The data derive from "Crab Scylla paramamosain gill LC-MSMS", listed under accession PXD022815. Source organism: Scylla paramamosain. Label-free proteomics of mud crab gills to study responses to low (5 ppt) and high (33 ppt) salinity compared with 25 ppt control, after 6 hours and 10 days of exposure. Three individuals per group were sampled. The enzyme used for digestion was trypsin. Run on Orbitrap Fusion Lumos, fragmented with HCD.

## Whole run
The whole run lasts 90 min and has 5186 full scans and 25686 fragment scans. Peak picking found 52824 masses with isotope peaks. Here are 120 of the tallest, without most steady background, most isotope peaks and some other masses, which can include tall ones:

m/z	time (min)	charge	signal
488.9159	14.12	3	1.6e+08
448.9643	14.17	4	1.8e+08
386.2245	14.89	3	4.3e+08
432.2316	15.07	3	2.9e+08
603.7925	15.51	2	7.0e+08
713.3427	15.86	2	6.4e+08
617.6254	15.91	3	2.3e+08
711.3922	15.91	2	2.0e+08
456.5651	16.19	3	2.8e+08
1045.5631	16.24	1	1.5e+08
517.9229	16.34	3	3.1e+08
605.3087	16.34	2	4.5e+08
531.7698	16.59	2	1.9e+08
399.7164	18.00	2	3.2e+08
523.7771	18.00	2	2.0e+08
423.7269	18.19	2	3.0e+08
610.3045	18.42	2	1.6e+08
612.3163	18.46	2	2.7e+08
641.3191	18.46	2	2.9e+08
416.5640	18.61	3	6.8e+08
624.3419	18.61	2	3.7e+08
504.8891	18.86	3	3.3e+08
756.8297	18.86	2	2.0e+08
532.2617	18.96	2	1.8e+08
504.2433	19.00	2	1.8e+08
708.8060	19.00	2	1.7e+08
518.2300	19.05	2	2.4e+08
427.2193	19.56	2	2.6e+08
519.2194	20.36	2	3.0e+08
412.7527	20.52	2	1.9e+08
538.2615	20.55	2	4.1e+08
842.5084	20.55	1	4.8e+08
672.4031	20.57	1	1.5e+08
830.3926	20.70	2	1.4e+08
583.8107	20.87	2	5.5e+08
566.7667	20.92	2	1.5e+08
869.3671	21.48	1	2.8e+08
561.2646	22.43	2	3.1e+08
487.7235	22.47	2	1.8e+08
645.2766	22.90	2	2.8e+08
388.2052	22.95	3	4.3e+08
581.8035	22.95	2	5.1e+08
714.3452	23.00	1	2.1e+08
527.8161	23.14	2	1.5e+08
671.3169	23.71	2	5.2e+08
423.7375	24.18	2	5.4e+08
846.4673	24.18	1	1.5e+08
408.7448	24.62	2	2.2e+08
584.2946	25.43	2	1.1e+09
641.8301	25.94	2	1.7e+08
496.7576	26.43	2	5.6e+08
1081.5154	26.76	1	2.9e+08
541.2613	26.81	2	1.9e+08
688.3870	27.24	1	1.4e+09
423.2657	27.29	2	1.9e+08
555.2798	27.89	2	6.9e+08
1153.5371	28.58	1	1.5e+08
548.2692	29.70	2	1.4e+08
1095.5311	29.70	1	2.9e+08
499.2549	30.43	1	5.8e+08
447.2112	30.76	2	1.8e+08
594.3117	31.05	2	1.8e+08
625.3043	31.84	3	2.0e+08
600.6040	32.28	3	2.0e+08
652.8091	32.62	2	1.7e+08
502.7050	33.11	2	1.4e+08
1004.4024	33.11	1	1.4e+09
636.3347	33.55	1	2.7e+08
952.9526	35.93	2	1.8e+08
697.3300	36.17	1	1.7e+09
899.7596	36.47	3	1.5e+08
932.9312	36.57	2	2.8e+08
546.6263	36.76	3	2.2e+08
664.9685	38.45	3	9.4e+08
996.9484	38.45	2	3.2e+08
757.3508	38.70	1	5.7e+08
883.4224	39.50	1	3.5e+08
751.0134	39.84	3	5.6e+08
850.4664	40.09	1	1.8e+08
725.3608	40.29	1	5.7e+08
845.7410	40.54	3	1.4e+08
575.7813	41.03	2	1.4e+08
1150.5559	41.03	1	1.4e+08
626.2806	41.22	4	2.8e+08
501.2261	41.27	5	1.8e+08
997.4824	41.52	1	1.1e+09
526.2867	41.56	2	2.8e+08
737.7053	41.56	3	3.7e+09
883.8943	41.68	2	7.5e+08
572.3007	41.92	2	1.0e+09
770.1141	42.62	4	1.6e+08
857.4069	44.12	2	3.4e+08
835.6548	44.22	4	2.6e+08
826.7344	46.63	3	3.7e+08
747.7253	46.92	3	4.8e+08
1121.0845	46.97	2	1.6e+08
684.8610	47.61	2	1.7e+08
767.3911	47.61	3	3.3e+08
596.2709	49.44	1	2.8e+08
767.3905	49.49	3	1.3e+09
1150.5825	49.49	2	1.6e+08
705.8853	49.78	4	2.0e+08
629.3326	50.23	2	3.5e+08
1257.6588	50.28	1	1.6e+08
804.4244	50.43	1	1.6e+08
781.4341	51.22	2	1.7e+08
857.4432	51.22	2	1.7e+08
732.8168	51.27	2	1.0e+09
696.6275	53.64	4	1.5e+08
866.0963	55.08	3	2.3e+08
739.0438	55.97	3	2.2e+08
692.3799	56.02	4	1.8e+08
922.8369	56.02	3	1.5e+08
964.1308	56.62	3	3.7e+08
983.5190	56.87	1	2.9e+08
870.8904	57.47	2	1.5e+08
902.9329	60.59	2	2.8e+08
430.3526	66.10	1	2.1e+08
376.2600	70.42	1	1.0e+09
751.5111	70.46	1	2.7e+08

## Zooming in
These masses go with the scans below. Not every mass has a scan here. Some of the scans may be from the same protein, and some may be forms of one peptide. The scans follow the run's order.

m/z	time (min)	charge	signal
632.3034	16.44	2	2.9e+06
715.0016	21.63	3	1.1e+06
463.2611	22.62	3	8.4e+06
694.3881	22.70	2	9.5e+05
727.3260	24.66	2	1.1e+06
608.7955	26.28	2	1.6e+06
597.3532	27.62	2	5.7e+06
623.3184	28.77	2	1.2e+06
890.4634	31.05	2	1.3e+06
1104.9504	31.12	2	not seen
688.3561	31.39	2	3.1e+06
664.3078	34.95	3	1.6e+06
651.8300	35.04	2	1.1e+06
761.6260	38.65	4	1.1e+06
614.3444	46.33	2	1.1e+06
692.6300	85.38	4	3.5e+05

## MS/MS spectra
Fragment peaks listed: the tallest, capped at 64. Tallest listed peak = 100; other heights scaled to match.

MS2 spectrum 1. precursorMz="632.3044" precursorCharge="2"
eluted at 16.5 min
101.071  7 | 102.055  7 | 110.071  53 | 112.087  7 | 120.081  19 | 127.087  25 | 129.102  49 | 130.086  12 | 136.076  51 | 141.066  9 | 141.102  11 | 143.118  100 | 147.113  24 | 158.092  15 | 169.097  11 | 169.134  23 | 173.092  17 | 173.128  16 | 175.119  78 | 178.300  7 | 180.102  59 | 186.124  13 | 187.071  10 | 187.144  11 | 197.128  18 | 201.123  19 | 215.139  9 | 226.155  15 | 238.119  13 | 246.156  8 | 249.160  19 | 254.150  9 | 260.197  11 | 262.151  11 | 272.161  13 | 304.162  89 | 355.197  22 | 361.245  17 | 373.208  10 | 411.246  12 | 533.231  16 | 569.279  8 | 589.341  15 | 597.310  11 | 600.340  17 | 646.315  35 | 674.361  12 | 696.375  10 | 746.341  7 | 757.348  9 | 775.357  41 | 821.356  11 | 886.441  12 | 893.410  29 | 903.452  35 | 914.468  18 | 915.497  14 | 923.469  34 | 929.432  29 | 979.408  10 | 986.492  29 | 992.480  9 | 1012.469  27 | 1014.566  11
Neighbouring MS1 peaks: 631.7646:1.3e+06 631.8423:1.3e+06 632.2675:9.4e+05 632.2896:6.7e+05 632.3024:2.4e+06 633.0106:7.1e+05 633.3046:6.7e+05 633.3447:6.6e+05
Putative peptide: SSPVFQENEAR
Confidence: 99%
Close rivals: none
Source protein: methylcrotonoyl-CoA carboxylase (O3P69_019281, A0AAW0SV51)
Labelled peaks:
- 101.071: Imm-Q
- 102.055: Imm-E
- 112.087: Imm-R-NH3
- 120.081: Imm-F
- 158.092: y1-NH3
- 175.119: y1
- 246.156: y2
- 646.315: b6
- 746.341: y6
- 757.348: b7-H2O
- 775.357: b7
- 893.410: y7
- 992.480: y8

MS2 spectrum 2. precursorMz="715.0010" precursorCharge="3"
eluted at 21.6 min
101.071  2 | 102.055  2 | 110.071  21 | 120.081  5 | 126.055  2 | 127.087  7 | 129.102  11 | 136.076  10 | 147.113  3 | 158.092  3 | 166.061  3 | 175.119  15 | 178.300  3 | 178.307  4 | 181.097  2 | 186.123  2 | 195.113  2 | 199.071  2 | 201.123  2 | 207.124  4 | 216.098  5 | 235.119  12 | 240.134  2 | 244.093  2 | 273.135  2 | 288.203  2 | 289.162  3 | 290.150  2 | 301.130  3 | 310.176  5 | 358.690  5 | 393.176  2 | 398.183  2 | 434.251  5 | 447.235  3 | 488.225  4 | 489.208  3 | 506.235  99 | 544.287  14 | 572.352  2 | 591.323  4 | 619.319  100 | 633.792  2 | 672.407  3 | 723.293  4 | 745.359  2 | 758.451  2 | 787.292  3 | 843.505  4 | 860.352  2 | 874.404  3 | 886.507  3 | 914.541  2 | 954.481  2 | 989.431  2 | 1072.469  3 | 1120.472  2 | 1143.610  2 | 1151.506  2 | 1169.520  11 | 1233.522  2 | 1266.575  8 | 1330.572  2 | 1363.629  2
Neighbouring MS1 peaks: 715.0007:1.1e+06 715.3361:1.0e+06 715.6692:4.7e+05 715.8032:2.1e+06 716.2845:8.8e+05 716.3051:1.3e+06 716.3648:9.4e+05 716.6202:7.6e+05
Putative peptide: RSFDIPPPPM[Oxidation]DESNPHYK
Confidence: 98%
Close rivals: none
Source protein: Phosphoglycerate mutase (O3P69_017993, A0AAW0TIS7)
Labelled peaks:
- 102.055: Imm-E
- 110.071: Imm-H
- 120.081: Imm-F
- 129.102: y1-H2O
- 136.076: Imm-Y
- 147.113: y1
- 195.113: PP internal
- 207.124: PH-CO internal
- 235.119: PH internal
- 273.135: HY-CO internal
- 301.130: HY internal
- 310.176: y2
- 358.690: b6²⁺
- 398.183: PHY internal
- 447.235: y3
- 488.225: b4-H2O
- 489.208: b4-NH3
- 506.235: b4
- 544.287: y4
- 591.323: a5
- 619.319: b5
- 745.359: y6
- 874.404: y7
- 989.431: y8
- 1072.469: y9-CH4SO
- 1169.520: y10-CH4SO
- 1233.522: y10
- 1266.575: y11-CH4SO
- 1330.572: y11
- 1363.629: y12-CH4SO

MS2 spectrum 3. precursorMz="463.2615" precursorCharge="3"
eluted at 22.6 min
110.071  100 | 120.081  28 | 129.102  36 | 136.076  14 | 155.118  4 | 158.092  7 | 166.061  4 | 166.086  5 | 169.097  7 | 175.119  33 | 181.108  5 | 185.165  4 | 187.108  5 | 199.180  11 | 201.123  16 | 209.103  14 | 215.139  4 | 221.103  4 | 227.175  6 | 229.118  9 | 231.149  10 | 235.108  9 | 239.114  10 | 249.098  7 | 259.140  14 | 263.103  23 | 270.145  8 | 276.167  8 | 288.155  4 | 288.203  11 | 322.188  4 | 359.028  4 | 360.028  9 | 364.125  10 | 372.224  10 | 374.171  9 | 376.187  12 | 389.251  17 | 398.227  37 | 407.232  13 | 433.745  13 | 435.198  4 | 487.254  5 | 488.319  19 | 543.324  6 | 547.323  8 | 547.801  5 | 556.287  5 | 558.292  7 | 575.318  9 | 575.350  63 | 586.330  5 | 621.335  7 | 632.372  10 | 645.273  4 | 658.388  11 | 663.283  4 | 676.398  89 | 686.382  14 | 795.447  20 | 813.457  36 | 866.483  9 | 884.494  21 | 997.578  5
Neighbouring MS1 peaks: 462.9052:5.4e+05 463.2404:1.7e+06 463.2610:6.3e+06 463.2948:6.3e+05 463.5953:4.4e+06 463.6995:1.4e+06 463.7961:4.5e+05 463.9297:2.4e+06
Putative peptide: KFDLAHTSVLTR
Confidence: 99%
Close rivals: none
Source protein: Phosphoglycerate mutase (O3P69_017993, A0AAW0TIS7)
Labelled peaks:
- 110.071: Imm-H
- 120.081: Imm-F
- 158.092: y1-NH3
- 169.097: SV-H2O internal
- 175.119: y1
- 181.108: AH-CO internal
- 187.108: SV internal
- 201.123: DL-CO internal
- 209.103: AH internal
- 215.139: LT internal
- 221.103: HT-H2O internal
- 229.118: DL internal
- 235.108: FD-CO internal
- 239.114: HT internal
- 263.103: FD internal
- 270.145: TSV-H2O internal
- 288.155: TSV internal
- 322.188: LAH internal
- 372.224: y3-NH3
- 374.171: b3-NH3
- 376.187: FDL internal
- 389.251: y3
- 398.227: y7-H2O²⁺
- 407.232: y7²⁺
- 433.745: y8-H2O²⁺
- 487.254: b4-NH3
- 488.319: y4
- 547.323: a5
- 547.801: b10-H2O²⁺
- 558.292: b5-NH3
- 575.318: b5
- 575.350: y5
- 621.335: y11-H2O²⁺
- 658.388: y6-H2O
- 676.398: y6
- 795.447: y7-H2O
- 813.457: y7
- 866.483: y8-H2O
- 884.494: y8
- 997.578: y9

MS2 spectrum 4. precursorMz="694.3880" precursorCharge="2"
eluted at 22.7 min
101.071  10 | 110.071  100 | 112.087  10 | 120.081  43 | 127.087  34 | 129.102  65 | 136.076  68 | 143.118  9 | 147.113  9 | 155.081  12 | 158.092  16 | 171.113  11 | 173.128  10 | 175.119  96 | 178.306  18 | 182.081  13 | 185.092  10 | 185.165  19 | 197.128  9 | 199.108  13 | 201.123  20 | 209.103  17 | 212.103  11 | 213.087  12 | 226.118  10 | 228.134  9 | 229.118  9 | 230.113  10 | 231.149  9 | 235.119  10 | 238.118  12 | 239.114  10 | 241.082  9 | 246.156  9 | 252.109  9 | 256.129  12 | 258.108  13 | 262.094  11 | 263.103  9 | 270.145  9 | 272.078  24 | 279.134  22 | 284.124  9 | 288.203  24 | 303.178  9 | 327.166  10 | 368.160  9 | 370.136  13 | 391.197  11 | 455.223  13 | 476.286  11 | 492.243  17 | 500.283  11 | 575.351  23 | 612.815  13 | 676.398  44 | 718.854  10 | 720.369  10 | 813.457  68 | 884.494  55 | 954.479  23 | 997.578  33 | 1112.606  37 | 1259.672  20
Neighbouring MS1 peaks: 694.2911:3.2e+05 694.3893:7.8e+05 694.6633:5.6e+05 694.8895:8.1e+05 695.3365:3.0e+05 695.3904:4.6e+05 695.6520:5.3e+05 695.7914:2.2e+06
The same neutral mass as scan 3, at another charge and at about the same time. The peaks in common include scan 3's y1, y5, y6, y7, y8 and y9.
Putative peptide: KFDLAHTSVLTR
Confidence: 99%
Close rivals: none
Source protein: Phosphoglycerate mutase (O3P69_017993, A0AAW0TIS7)
Labelled peaks:
- 110.071: Imm-H
- 112.087: Imm-R-NH3
- 120.081: Imm-F
- 158.092: y1-NH3
- 175.119: y1
- 201.123: DL-CO internal
- 209.103: AH internal
- 229.118: DL internal
- 239.114: HT internal
- 263.103: FD internal
- 391.197: b3
- 575.351: y5
- 676.398: y6
- 813.457: y7
- 884.494: y8
- 997.578: y9
- 1112.606: b10
- 1259.672: y11

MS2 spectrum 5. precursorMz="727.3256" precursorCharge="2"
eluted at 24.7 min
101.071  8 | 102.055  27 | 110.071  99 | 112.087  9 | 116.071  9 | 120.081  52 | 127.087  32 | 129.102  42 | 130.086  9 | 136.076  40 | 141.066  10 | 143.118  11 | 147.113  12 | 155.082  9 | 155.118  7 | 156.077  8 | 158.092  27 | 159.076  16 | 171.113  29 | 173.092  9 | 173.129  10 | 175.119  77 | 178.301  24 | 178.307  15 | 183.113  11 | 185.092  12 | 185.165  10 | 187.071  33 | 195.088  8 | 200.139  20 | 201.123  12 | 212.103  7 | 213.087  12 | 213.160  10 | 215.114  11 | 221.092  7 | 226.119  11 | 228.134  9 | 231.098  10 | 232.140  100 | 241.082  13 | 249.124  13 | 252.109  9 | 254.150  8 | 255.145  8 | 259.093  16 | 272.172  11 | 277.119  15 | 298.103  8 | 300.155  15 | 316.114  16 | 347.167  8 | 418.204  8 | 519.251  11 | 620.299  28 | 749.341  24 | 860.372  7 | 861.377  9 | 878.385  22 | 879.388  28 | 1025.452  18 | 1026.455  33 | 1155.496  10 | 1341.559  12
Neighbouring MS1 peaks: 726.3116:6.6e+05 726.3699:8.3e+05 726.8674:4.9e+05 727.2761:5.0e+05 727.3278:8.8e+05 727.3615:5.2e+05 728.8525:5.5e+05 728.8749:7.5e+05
Putative peptide: LGEEFEETTADGR
Confidence: 99%
Close rivals: none
Source protein: Fatty acid binding protein (I6UZA7)
Labelled peaks:
- 102.055: Imm-E
- 112.087: Imm-R-NH3
- 120.081: Imm-F
- 143.118: a2
- 158.092: y1-NH3
- 171.113: b2
- 175.119: y1
- 215.114: y2-NH3
- 232.140: y2
- 298.103: GEE-H2O internal
- 300.155: b3
- 316.114: GEE internal
- 347.167: y3
- 418.204: y4
- 519.251: y5
- 620.299: y6
- 749.341: y7
- 860.372: y8-H2O
- 878.385: y8
- 1025.452: y9

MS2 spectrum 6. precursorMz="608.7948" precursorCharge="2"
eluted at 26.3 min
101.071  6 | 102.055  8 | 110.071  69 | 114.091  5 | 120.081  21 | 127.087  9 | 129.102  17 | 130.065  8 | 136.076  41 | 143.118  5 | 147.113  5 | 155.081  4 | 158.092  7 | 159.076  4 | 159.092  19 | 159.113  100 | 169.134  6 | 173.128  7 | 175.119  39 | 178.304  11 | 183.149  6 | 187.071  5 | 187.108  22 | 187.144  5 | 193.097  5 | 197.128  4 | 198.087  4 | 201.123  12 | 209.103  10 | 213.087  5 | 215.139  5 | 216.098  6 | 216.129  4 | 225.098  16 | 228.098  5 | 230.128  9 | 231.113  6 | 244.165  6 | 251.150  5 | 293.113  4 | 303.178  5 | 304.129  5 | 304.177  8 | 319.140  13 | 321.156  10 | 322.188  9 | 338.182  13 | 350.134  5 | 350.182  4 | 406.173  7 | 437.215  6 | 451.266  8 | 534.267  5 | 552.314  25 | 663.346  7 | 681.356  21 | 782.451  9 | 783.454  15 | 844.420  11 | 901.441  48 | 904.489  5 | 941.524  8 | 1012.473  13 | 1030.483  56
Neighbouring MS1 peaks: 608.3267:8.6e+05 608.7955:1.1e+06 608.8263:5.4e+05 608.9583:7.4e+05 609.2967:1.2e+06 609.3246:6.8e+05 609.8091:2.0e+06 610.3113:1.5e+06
Putative peptide: SVEGYETLYR
Confidence: 99%
Close rivals: none
Source protein: Isocitrate dehydrogenase [NAD] subunit, mitochondrial (O3P69_011503, A0AAW0T9F0)
Labelled peaks:
- 102.055: Imm-E
- 136.076: Imm-Y
- 158.092: y1-NH3
- 159.076: EG-CO internal
- 159.113: a2
- 175.119: y1
- 187.071: EG internal
- 187.108: b2
- 187.144: TL-CO internal
- 197.128: TL-H2O internal
- 215.139: TL internal
- 293.113: YE internal
- 321.156: y2-NH3
- 338.182: y2
- 350.134: EGY internal
- 451.266: y3
- 552.314: y4
- 663.346: y5-H2O
- 681.356: y5
- 844.420: y6
- 901.441: y7
- 1012.473: y8-H2O
- 1030.483: y8

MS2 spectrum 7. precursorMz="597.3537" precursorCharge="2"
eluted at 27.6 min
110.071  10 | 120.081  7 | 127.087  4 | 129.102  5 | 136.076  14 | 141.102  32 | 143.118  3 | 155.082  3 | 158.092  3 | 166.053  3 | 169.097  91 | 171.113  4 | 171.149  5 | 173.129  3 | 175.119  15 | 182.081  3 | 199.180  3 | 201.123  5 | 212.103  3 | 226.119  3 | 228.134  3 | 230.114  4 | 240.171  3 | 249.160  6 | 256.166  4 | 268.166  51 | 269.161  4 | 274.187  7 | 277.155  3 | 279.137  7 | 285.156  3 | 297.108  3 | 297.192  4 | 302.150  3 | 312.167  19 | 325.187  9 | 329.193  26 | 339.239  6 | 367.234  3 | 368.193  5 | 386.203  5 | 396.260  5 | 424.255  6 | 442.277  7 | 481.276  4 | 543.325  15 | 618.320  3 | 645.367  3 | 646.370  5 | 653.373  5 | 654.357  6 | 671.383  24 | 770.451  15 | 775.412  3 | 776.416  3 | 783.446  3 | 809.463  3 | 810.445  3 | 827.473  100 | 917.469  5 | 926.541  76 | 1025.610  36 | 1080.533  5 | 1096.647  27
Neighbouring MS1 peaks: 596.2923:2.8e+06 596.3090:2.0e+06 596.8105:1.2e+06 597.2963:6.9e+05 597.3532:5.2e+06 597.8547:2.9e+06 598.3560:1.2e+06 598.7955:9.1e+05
Putative peptide: PAVVGVQTLPGR
Confidence: 99%
Close rivals: none
Source protein: Uncharacterized protein (O3P69_007563, A0AAW0UYQ3)
Labelled peaks:
- 127.087: PG-CO internal
- 141.102: a2
- 143.118: AV-CO internal
- 155.082: PG internal
- 158.092: y1-NH3
- 169.097: b2
- 171.113: AV internal
- 175.119: y1
- 212.103: QT-H2O internal
- 228.134: VQ internal
- 230.114: QT internal
- 240.171: a3
- 256.166: VVG internal
- 268.166: b3
- 285.156: GVQ internal
- 312.167: y3-NH3
- 329.193: y3
- 339.239: a4
- 367.234: b4
- 386.203: GVQT internal
- 396.260: a5
- 424.255: b5
- 442.277: y4
- 543.325: y5
- 653.373: y6-H2O
- 654.357: y6-NH3
- 671.383: y6
- 770.451: y7
- 809.463: y8-H2O
- 810.445: y8-NH3
- 827.473: y8
- 926.541: y9
- 1025.610: y10
- 1096.647: y11

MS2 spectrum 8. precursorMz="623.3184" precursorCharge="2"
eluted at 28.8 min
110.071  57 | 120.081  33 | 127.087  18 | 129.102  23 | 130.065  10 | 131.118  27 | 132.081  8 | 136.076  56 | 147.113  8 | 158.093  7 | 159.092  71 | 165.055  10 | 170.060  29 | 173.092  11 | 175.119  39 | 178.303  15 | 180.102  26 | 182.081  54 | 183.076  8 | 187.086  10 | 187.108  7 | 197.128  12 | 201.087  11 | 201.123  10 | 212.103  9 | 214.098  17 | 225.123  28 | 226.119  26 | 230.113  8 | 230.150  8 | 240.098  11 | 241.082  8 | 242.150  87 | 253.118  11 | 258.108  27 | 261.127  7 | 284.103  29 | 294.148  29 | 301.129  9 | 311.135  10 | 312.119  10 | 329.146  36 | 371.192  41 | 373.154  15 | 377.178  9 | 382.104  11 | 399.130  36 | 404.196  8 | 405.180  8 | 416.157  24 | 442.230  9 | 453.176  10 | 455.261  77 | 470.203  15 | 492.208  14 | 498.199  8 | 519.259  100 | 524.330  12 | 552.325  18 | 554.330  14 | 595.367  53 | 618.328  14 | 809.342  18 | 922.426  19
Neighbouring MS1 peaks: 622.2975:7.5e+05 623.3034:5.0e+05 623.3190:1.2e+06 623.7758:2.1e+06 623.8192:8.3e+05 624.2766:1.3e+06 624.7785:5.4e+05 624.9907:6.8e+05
Putative peptide: WNDVIVPQM[Oxidation]K
Confidence: 99%
Close rivals: none
Source protein: Phosphoglycerate mutase (O3P69_017993, A0AAW0TIS7)
Labelled peaks:
- 129.102: y1-H2O
- 147.113: y1
- 159.092: Imm-W
- 230.150: y2-CH4SO
- 284.103: b2-NH3
- 294.148: y2
- 301.129: b2
- 329.146: NDV internal
- 373.154: PQM[Oxidation] internal
- 399.130: b3-NH3
- 404.196: y3-H2O
- 405.180: y3-NH3
- 416.157: b3
- 442.230: NDVI internal
- 455.261: y4-CH4SO
- 498.199: b4-NH3
- 519.259: y4
- 554.330: y5-CH4SO
- 618.328: y5

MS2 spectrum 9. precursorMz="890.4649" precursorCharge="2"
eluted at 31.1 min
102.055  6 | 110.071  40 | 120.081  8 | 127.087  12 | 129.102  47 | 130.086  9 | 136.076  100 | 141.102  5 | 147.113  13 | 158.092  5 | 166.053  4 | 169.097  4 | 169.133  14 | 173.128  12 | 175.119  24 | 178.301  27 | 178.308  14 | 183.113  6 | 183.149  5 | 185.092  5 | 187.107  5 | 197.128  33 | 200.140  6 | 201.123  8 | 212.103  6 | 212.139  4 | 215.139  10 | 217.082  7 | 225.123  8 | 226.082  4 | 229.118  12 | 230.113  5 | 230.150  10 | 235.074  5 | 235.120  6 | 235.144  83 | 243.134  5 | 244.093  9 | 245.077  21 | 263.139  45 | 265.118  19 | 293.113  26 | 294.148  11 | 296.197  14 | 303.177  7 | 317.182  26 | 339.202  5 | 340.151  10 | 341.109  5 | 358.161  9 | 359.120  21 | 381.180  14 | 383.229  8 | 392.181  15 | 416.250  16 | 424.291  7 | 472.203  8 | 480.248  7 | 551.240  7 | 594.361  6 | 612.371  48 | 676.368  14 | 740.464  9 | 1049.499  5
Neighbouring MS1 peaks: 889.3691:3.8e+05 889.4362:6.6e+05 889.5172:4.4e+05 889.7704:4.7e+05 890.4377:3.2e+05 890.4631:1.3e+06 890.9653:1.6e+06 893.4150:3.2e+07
Putative peptide: VYELDENLKPVVSM[Oxidation]K
Confidence: 99%
Close rivals: none
Source protein: Phosphoglycerate mutase (O3P69_017993, A0AAW0TIS7)
Labelled peaks:
- 102.055: Imm-E
- 129.102: y1-H2O
- 130.086: y1-NH3
- 136.076: Imm-Y
- 147.113: y1
- 230.150: y2-CH4SO
- 235.144: a2
- 263.139: b2
- 294.148: y2
- 296.197: PVV internal
- 317.182: y3-CH4SO
- 340.151: ELD-H2O internal
- 341.109: DEN-H2O internal
- 358.161: ELD internal
- 359.120: DEN internal
- 381.180: y3
- 383.229: PVVS internal
- 392.181: b3
- 416.250: y4-CH4SO
- 424.291: KPVV internal
- 472.203: LDEN internal
- 480.248: y4
- 612.371: y6-CH4SO
- 676.368: y6
- 740.464: y7-CH4SO

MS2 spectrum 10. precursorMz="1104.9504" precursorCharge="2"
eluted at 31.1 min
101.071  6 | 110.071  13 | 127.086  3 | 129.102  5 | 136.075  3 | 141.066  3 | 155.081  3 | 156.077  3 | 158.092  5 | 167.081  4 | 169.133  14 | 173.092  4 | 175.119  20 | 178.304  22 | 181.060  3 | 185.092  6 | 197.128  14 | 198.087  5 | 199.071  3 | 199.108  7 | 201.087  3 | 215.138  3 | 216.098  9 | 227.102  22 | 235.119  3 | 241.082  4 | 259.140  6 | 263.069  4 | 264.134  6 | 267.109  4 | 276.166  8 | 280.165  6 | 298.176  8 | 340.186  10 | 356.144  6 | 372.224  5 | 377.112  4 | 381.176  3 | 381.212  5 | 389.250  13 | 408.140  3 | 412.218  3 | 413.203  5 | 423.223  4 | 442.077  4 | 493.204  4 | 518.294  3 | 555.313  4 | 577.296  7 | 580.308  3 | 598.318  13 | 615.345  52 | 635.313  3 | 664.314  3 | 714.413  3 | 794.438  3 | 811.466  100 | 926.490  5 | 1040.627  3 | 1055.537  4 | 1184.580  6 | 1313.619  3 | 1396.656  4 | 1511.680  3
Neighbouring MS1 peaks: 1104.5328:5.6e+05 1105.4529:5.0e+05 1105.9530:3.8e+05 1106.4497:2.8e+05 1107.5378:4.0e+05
Putative peptide: AEGDNM[Oxidation]DM[Oxidation]EEEDPVPEITR
Confidence: 99%
Close rivals: none
Source protein: vesicle-fusing ATPase (O3P69_012984, A0AAW0TRK6)
Labelled peaks:
- 158.092: y1-NH3
- 169.133: PV-CO internal
- 173.092: a2
- 175.119: y1
- 197.128: PV internal
- 199.108: PE-CO internal
- 201.087: b2
- 215.138: IT internal
- 227.102: PE internal
- 259.140: y2-NH3
- 263.069: M[Oxidation]D internal
- 276.166: y2
- 340.186: PEI internal
- 372.224: y3-NH3
- 377.112: DNM[Oxidation] internal
- 389.250: y3
- 423.223: PVPE internal
- 518.294: y4
- 598.318: y5-NH3
- 615.345: y5
- 714.413: y6
- 794.438: y7-NH3
- 811.466: y7
- 926.490: y8
- 1055.537: y9
- 1184.580: y10
- 1313.619: y11
- 1396.656: y12-CH4SO
- 1511.680: y13-CH4SO

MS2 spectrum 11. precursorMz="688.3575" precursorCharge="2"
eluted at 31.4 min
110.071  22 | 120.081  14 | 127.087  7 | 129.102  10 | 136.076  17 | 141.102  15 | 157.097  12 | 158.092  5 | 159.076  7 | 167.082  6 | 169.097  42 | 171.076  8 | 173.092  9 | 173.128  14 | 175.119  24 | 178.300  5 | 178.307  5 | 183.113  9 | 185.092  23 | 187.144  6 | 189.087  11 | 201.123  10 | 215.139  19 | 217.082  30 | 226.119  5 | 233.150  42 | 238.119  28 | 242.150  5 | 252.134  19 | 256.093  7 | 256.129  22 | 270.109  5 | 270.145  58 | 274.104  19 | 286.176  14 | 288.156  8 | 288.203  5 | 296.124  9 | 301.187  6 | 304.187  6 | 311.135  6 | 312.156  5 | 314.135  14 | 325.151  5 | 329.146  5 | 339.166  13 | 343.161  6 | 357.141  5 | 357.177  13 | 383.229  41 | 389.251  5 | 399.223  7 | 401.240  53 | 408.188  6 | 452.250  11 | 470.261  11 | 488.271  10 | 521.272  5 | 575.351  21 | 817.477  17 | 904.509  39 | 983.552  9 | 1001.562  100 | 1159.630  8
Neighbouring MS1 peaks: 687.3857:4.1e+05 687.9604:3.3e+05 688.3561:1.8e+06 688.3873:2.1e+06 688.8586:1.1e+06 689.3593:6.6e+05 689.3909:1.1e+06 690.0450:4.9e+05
Putative peptide: TDGTPSEISVTLR
Confidence: 99%
Close rivals: none
Source protein: Alpha-galactosidase (O3P69_012540, A0AAW0SID6)
Labelled peaks:
- 158.092: y1-NH3
- 175.119: y1
- 189.087: a2
- 217.082: b2
- 238.119: GTP-H2O internal
- 256.093: b3-H2O
- 256.129: GTP internal
- 270.145: SVT-H2O internal
- 274.104: b3
- 288.156: SVT internal
- 288.203: y2
- 296.124: PSE-H2O internal
- 314.135: PSE internal
- 343.161: GTPS internal
- 357.141: b4-H2O
- 389.251: y3
- 401.240: ISVT internal
- 575.351: y5
- 817.477: y7
- 904.509: y8
- 983.552: y9-H2O
- 1001.562: y9
- 1159.630: y11

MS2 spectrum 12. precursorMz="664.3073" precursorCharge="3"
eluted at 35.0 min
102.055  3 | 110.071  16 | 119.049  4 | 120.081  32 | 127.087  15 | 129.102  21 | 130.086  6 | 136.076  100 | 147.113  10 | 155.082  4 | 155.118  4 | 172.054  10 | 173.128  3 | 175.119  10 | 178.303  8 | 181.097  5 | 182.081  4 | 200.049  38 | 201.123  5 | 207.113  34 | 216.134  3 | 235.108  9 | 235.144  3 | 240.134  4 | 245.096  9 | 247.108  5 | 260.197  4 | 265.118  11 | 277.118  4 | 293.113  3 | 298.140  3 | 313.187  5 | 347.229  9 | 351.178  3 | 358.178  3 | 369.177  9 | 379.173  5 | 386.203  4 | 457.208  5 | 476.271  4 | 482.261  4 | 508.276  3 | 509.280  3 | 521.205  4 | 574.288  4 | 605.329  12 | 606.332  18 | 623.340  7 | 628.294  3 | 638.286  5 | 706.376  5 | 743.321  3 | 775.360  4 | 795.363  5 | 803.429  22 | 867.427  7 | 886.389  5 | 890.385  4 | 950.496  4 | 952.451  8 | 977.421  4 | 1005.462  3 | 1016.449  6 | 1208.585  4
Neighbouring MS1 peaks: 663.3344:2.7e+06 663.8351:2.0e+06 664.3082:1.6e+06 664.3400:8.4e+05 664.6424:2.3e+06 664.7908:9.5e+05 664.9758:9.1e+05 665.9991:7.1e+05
Putative peptide: YADGPSKEEFPM[Oxidation]FESLK
Confidence: 99%
Close rivals: none
Source protein: Phosphoglycerate mutase (O3P69_017993, A0AAW0TIS7)
Labelled peaks:
- 102.055: Imm-E
- 120.081: Imm-F
- 127.087: GP-CO internal
- 129.102: y1-H2O
- 130.086: y1-NH3
- 136.076: Imm-Y
- 147.113: y1
- 155.082: GP internal
- 173.128: SL-CO internal
- 201.123: SL internal
- 207.113: a2
- 216.134: SK internal
- 235.108: b2
- 245.096: PM[Oxidation] internal
- 260.197: y2
- 277.118: EF internal
- 313.187: PSK internal
- 347.229: y3
- 476.271: y4
- 521.205: EFPM[Oxidation] internal
- 605.329: y5-H2O
- 623.340: y5
- 706.376: y6-CH4SO
- 803.429: y7-CH4SO
- 867.427: y7
- 950.496: y8-CH4SO
- 977.421: b9
- 1208.585: y10-CH4SO

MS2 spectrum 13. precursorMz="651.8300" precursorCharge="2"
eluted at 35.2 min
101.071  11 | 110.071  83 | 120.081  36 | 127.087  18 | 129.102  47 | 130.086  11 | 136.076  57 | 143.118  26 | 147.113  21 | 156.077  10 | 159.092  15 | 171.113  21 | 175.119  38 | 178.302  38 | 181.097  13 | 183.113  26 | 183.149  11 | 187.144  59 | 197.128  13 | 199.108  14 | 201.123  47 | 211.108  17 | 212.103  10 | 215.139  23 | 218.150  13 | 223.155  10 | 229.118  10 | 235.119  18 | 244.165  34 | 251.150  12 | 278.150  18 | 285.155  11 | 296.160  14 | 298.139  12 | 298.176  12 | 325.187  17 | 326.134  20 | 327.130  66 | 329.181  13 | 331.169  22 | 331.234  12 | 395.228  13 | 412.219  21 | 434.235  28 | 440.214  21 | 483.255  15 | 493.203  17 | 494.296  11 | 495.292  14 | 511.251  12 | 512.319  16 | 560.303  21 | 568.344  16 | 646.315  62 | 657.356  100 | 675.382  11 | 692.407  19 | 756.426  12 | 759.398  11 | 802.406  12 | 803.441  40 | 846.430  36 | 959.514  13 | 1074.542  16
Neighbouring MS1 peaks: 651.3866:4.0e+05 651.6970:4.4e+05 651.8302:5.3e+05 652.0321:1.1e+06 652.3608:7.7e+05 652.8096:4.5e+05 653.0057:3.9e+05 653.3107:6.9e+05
Putative peptide: EVDISIPDTTGR
Confidence: 99%
Close rivals: none
Source protein: vesicle-fusing ATPase (O3P69_012984, A0AAW0TRK6)
Labelled peaks:
- 175.119: y1
- 201.123: a2
- 211.108: b2-H2O
- 229.118: b2
- 298.176: SIP internal
- 326.134: b3-H2O
- 434.235: y4
- 646.315: y6
- 759.398: y7
- 846.430: y8
- 959.514: y9
- 1074.542: y10

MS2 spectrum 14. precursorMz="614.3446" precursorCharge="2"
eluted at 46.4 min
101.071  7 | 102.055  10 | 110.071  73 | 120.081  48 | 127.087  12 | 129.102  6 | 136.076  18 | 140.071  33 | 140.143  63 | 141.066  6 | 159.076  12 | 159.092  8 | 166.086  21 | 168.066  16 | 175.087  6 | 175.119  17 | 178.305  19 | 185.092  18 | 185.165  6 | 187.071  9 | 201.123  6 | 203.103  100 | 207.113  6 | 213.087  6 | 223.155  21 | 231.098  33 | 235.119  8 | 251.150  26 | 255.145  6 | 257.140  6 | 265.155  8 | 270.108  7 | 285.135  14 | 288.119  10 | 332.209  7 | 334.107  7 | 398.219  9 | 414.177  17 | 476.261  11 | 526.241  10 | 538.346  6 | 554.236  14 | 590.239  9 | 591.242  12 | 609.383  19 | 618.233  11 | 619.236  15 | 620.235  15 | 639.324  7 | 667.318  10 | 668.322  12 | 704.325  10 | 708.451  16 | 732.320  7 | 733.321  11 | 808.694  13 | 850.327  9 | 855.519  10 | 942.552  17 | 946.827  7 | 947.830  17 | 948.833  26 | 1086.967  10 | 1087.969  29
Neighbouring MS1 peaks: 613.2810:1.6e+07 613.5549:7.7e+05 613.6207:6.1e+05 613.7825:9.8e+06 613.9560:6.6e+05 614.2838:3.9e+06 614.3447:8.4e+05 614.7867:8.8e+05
Putative peptide: DGLSFVAIIHR
Confidence: 99%
Close rivals: none
Source protein: Calponin-homology (CH) domain-containing protein (O3P69_020120, A0AAW0TL77)
Labelled peaks:
- 110.071: Imm-H
- 120.081: Imm-F
- 175.119: y1
- 538.346: y4
- 609.383: y5
- 708.451: y6
- 855.519: y7
- 942.552: y8

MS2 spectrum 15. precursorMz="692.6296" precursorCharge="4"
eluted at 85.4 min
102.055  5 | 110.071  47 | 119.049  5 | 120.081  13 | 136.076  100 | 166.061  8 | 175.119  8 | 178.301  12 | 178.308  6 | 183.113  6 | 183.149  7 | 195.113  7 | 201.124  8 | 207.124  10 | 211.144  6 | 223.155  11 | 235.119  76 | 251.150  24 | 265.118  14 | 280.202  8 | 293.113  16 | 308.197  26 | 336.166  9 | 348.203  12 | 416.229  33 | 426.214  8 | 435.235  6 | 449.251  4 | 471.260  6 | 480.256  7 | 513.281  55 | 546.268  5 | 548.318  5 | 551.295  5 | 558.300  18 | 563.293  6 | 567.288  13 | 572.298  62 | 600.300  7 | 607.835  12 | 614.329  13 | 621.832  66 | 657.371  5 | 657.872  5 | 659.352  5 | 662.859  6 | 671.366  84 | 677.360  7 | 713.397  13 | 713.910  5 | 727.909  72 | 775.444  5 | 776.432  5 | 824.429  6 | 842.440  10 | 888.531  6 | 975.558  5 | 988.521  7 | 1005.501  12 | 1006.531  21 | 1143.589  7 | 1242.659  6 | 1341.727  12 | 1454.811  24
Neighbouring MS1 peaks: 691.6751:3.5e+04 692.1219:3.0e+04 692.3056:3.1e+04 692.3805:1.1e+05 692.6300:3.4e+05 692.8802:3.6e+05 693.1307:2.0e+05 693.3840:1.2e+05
Putative peptide: none found

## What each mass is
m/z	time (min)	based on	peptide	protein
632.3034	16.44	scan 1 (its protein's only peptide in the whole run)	SSPVFQENEAR	methylcrotonoyl-CoA carboxylase (A0AAW0SV51) (rests on one peptide)
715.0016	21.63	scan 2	RSFDIPPPPM[Oxidation]DESNPHYK	Phosphoglycerate mutase (A0AAW0TIS7)
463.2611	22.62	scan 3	KFDLAHTSVLTR	Phosphoglycerate mutase (A0AAW0TIS7)
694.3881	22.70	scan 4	KFDLAHTSVLTR	Phosphoglycerate mutase (A0AAW0TIS7)
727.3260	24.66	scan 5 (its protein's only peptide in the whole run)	LGEEFEETTADGR	Fatty acid binding protein (I6UZA7) (rests on one peptide)
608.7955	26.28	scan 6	SVEGYETLYR	Isocitrate dehydrogenase [NAD] subunit, mitochondrial (A0AAW0T9F0)
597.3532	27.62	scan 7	PAVVGVQTLPGR	Uncharacterized protein (A0AAW0UYQ3)
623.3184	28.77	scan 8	WNDVIVPQM[Oxidation]K	Phosphoglycerate mutase (A0AAW0TIS7)
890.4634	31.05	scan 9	VYELDENLKPVVSM[Oxidation]K	Phosphoglycerate mutase (A0AAW0TIS7)
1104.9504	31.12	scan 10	AEGDNM[Oxidation]DM[Oxidation]EEEDPVPEITR	vesicle-fusing ATPase (A0AAW0TRK6)
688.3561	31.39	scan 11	TDGTPSEISVTLR	Alpha-galactosidase (A0AAW0SID6)
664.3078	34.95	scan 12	YADGPSKEEFPM[Oxidation]FESLK	Phosphoglycerate mutase (A0AAW0TIS7)
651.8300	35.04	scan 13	EVDISIPDTTGR	vesicle-fusing ATPase (A0AAW0TRK6)
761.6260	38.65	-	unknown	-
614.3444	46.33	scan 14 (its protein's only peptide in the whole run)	DGLSFVAIIHR	Calponin-homology (CH) domain-containing protein (A0AAW0TL77) (rests on one peptide)
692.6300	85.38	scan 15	unknown	-

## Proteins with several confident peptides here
- Scans 2, 3, 4, 8, 9 and 12: 5 peptides of Phosphoglycerate mutase (O3P69_017993, A0AAW0TIS7). These scans cover residues 111-122, 177-194, 202-218, 228-237 and 278-292 of its 314 residues.
- Scans 10 and 13: 2 peptides of vesicle-fusing ATPase (O3P69_012984, A0AAW0TRK6). These scans cover residues 401-412 and 749-767 of its 834 residues.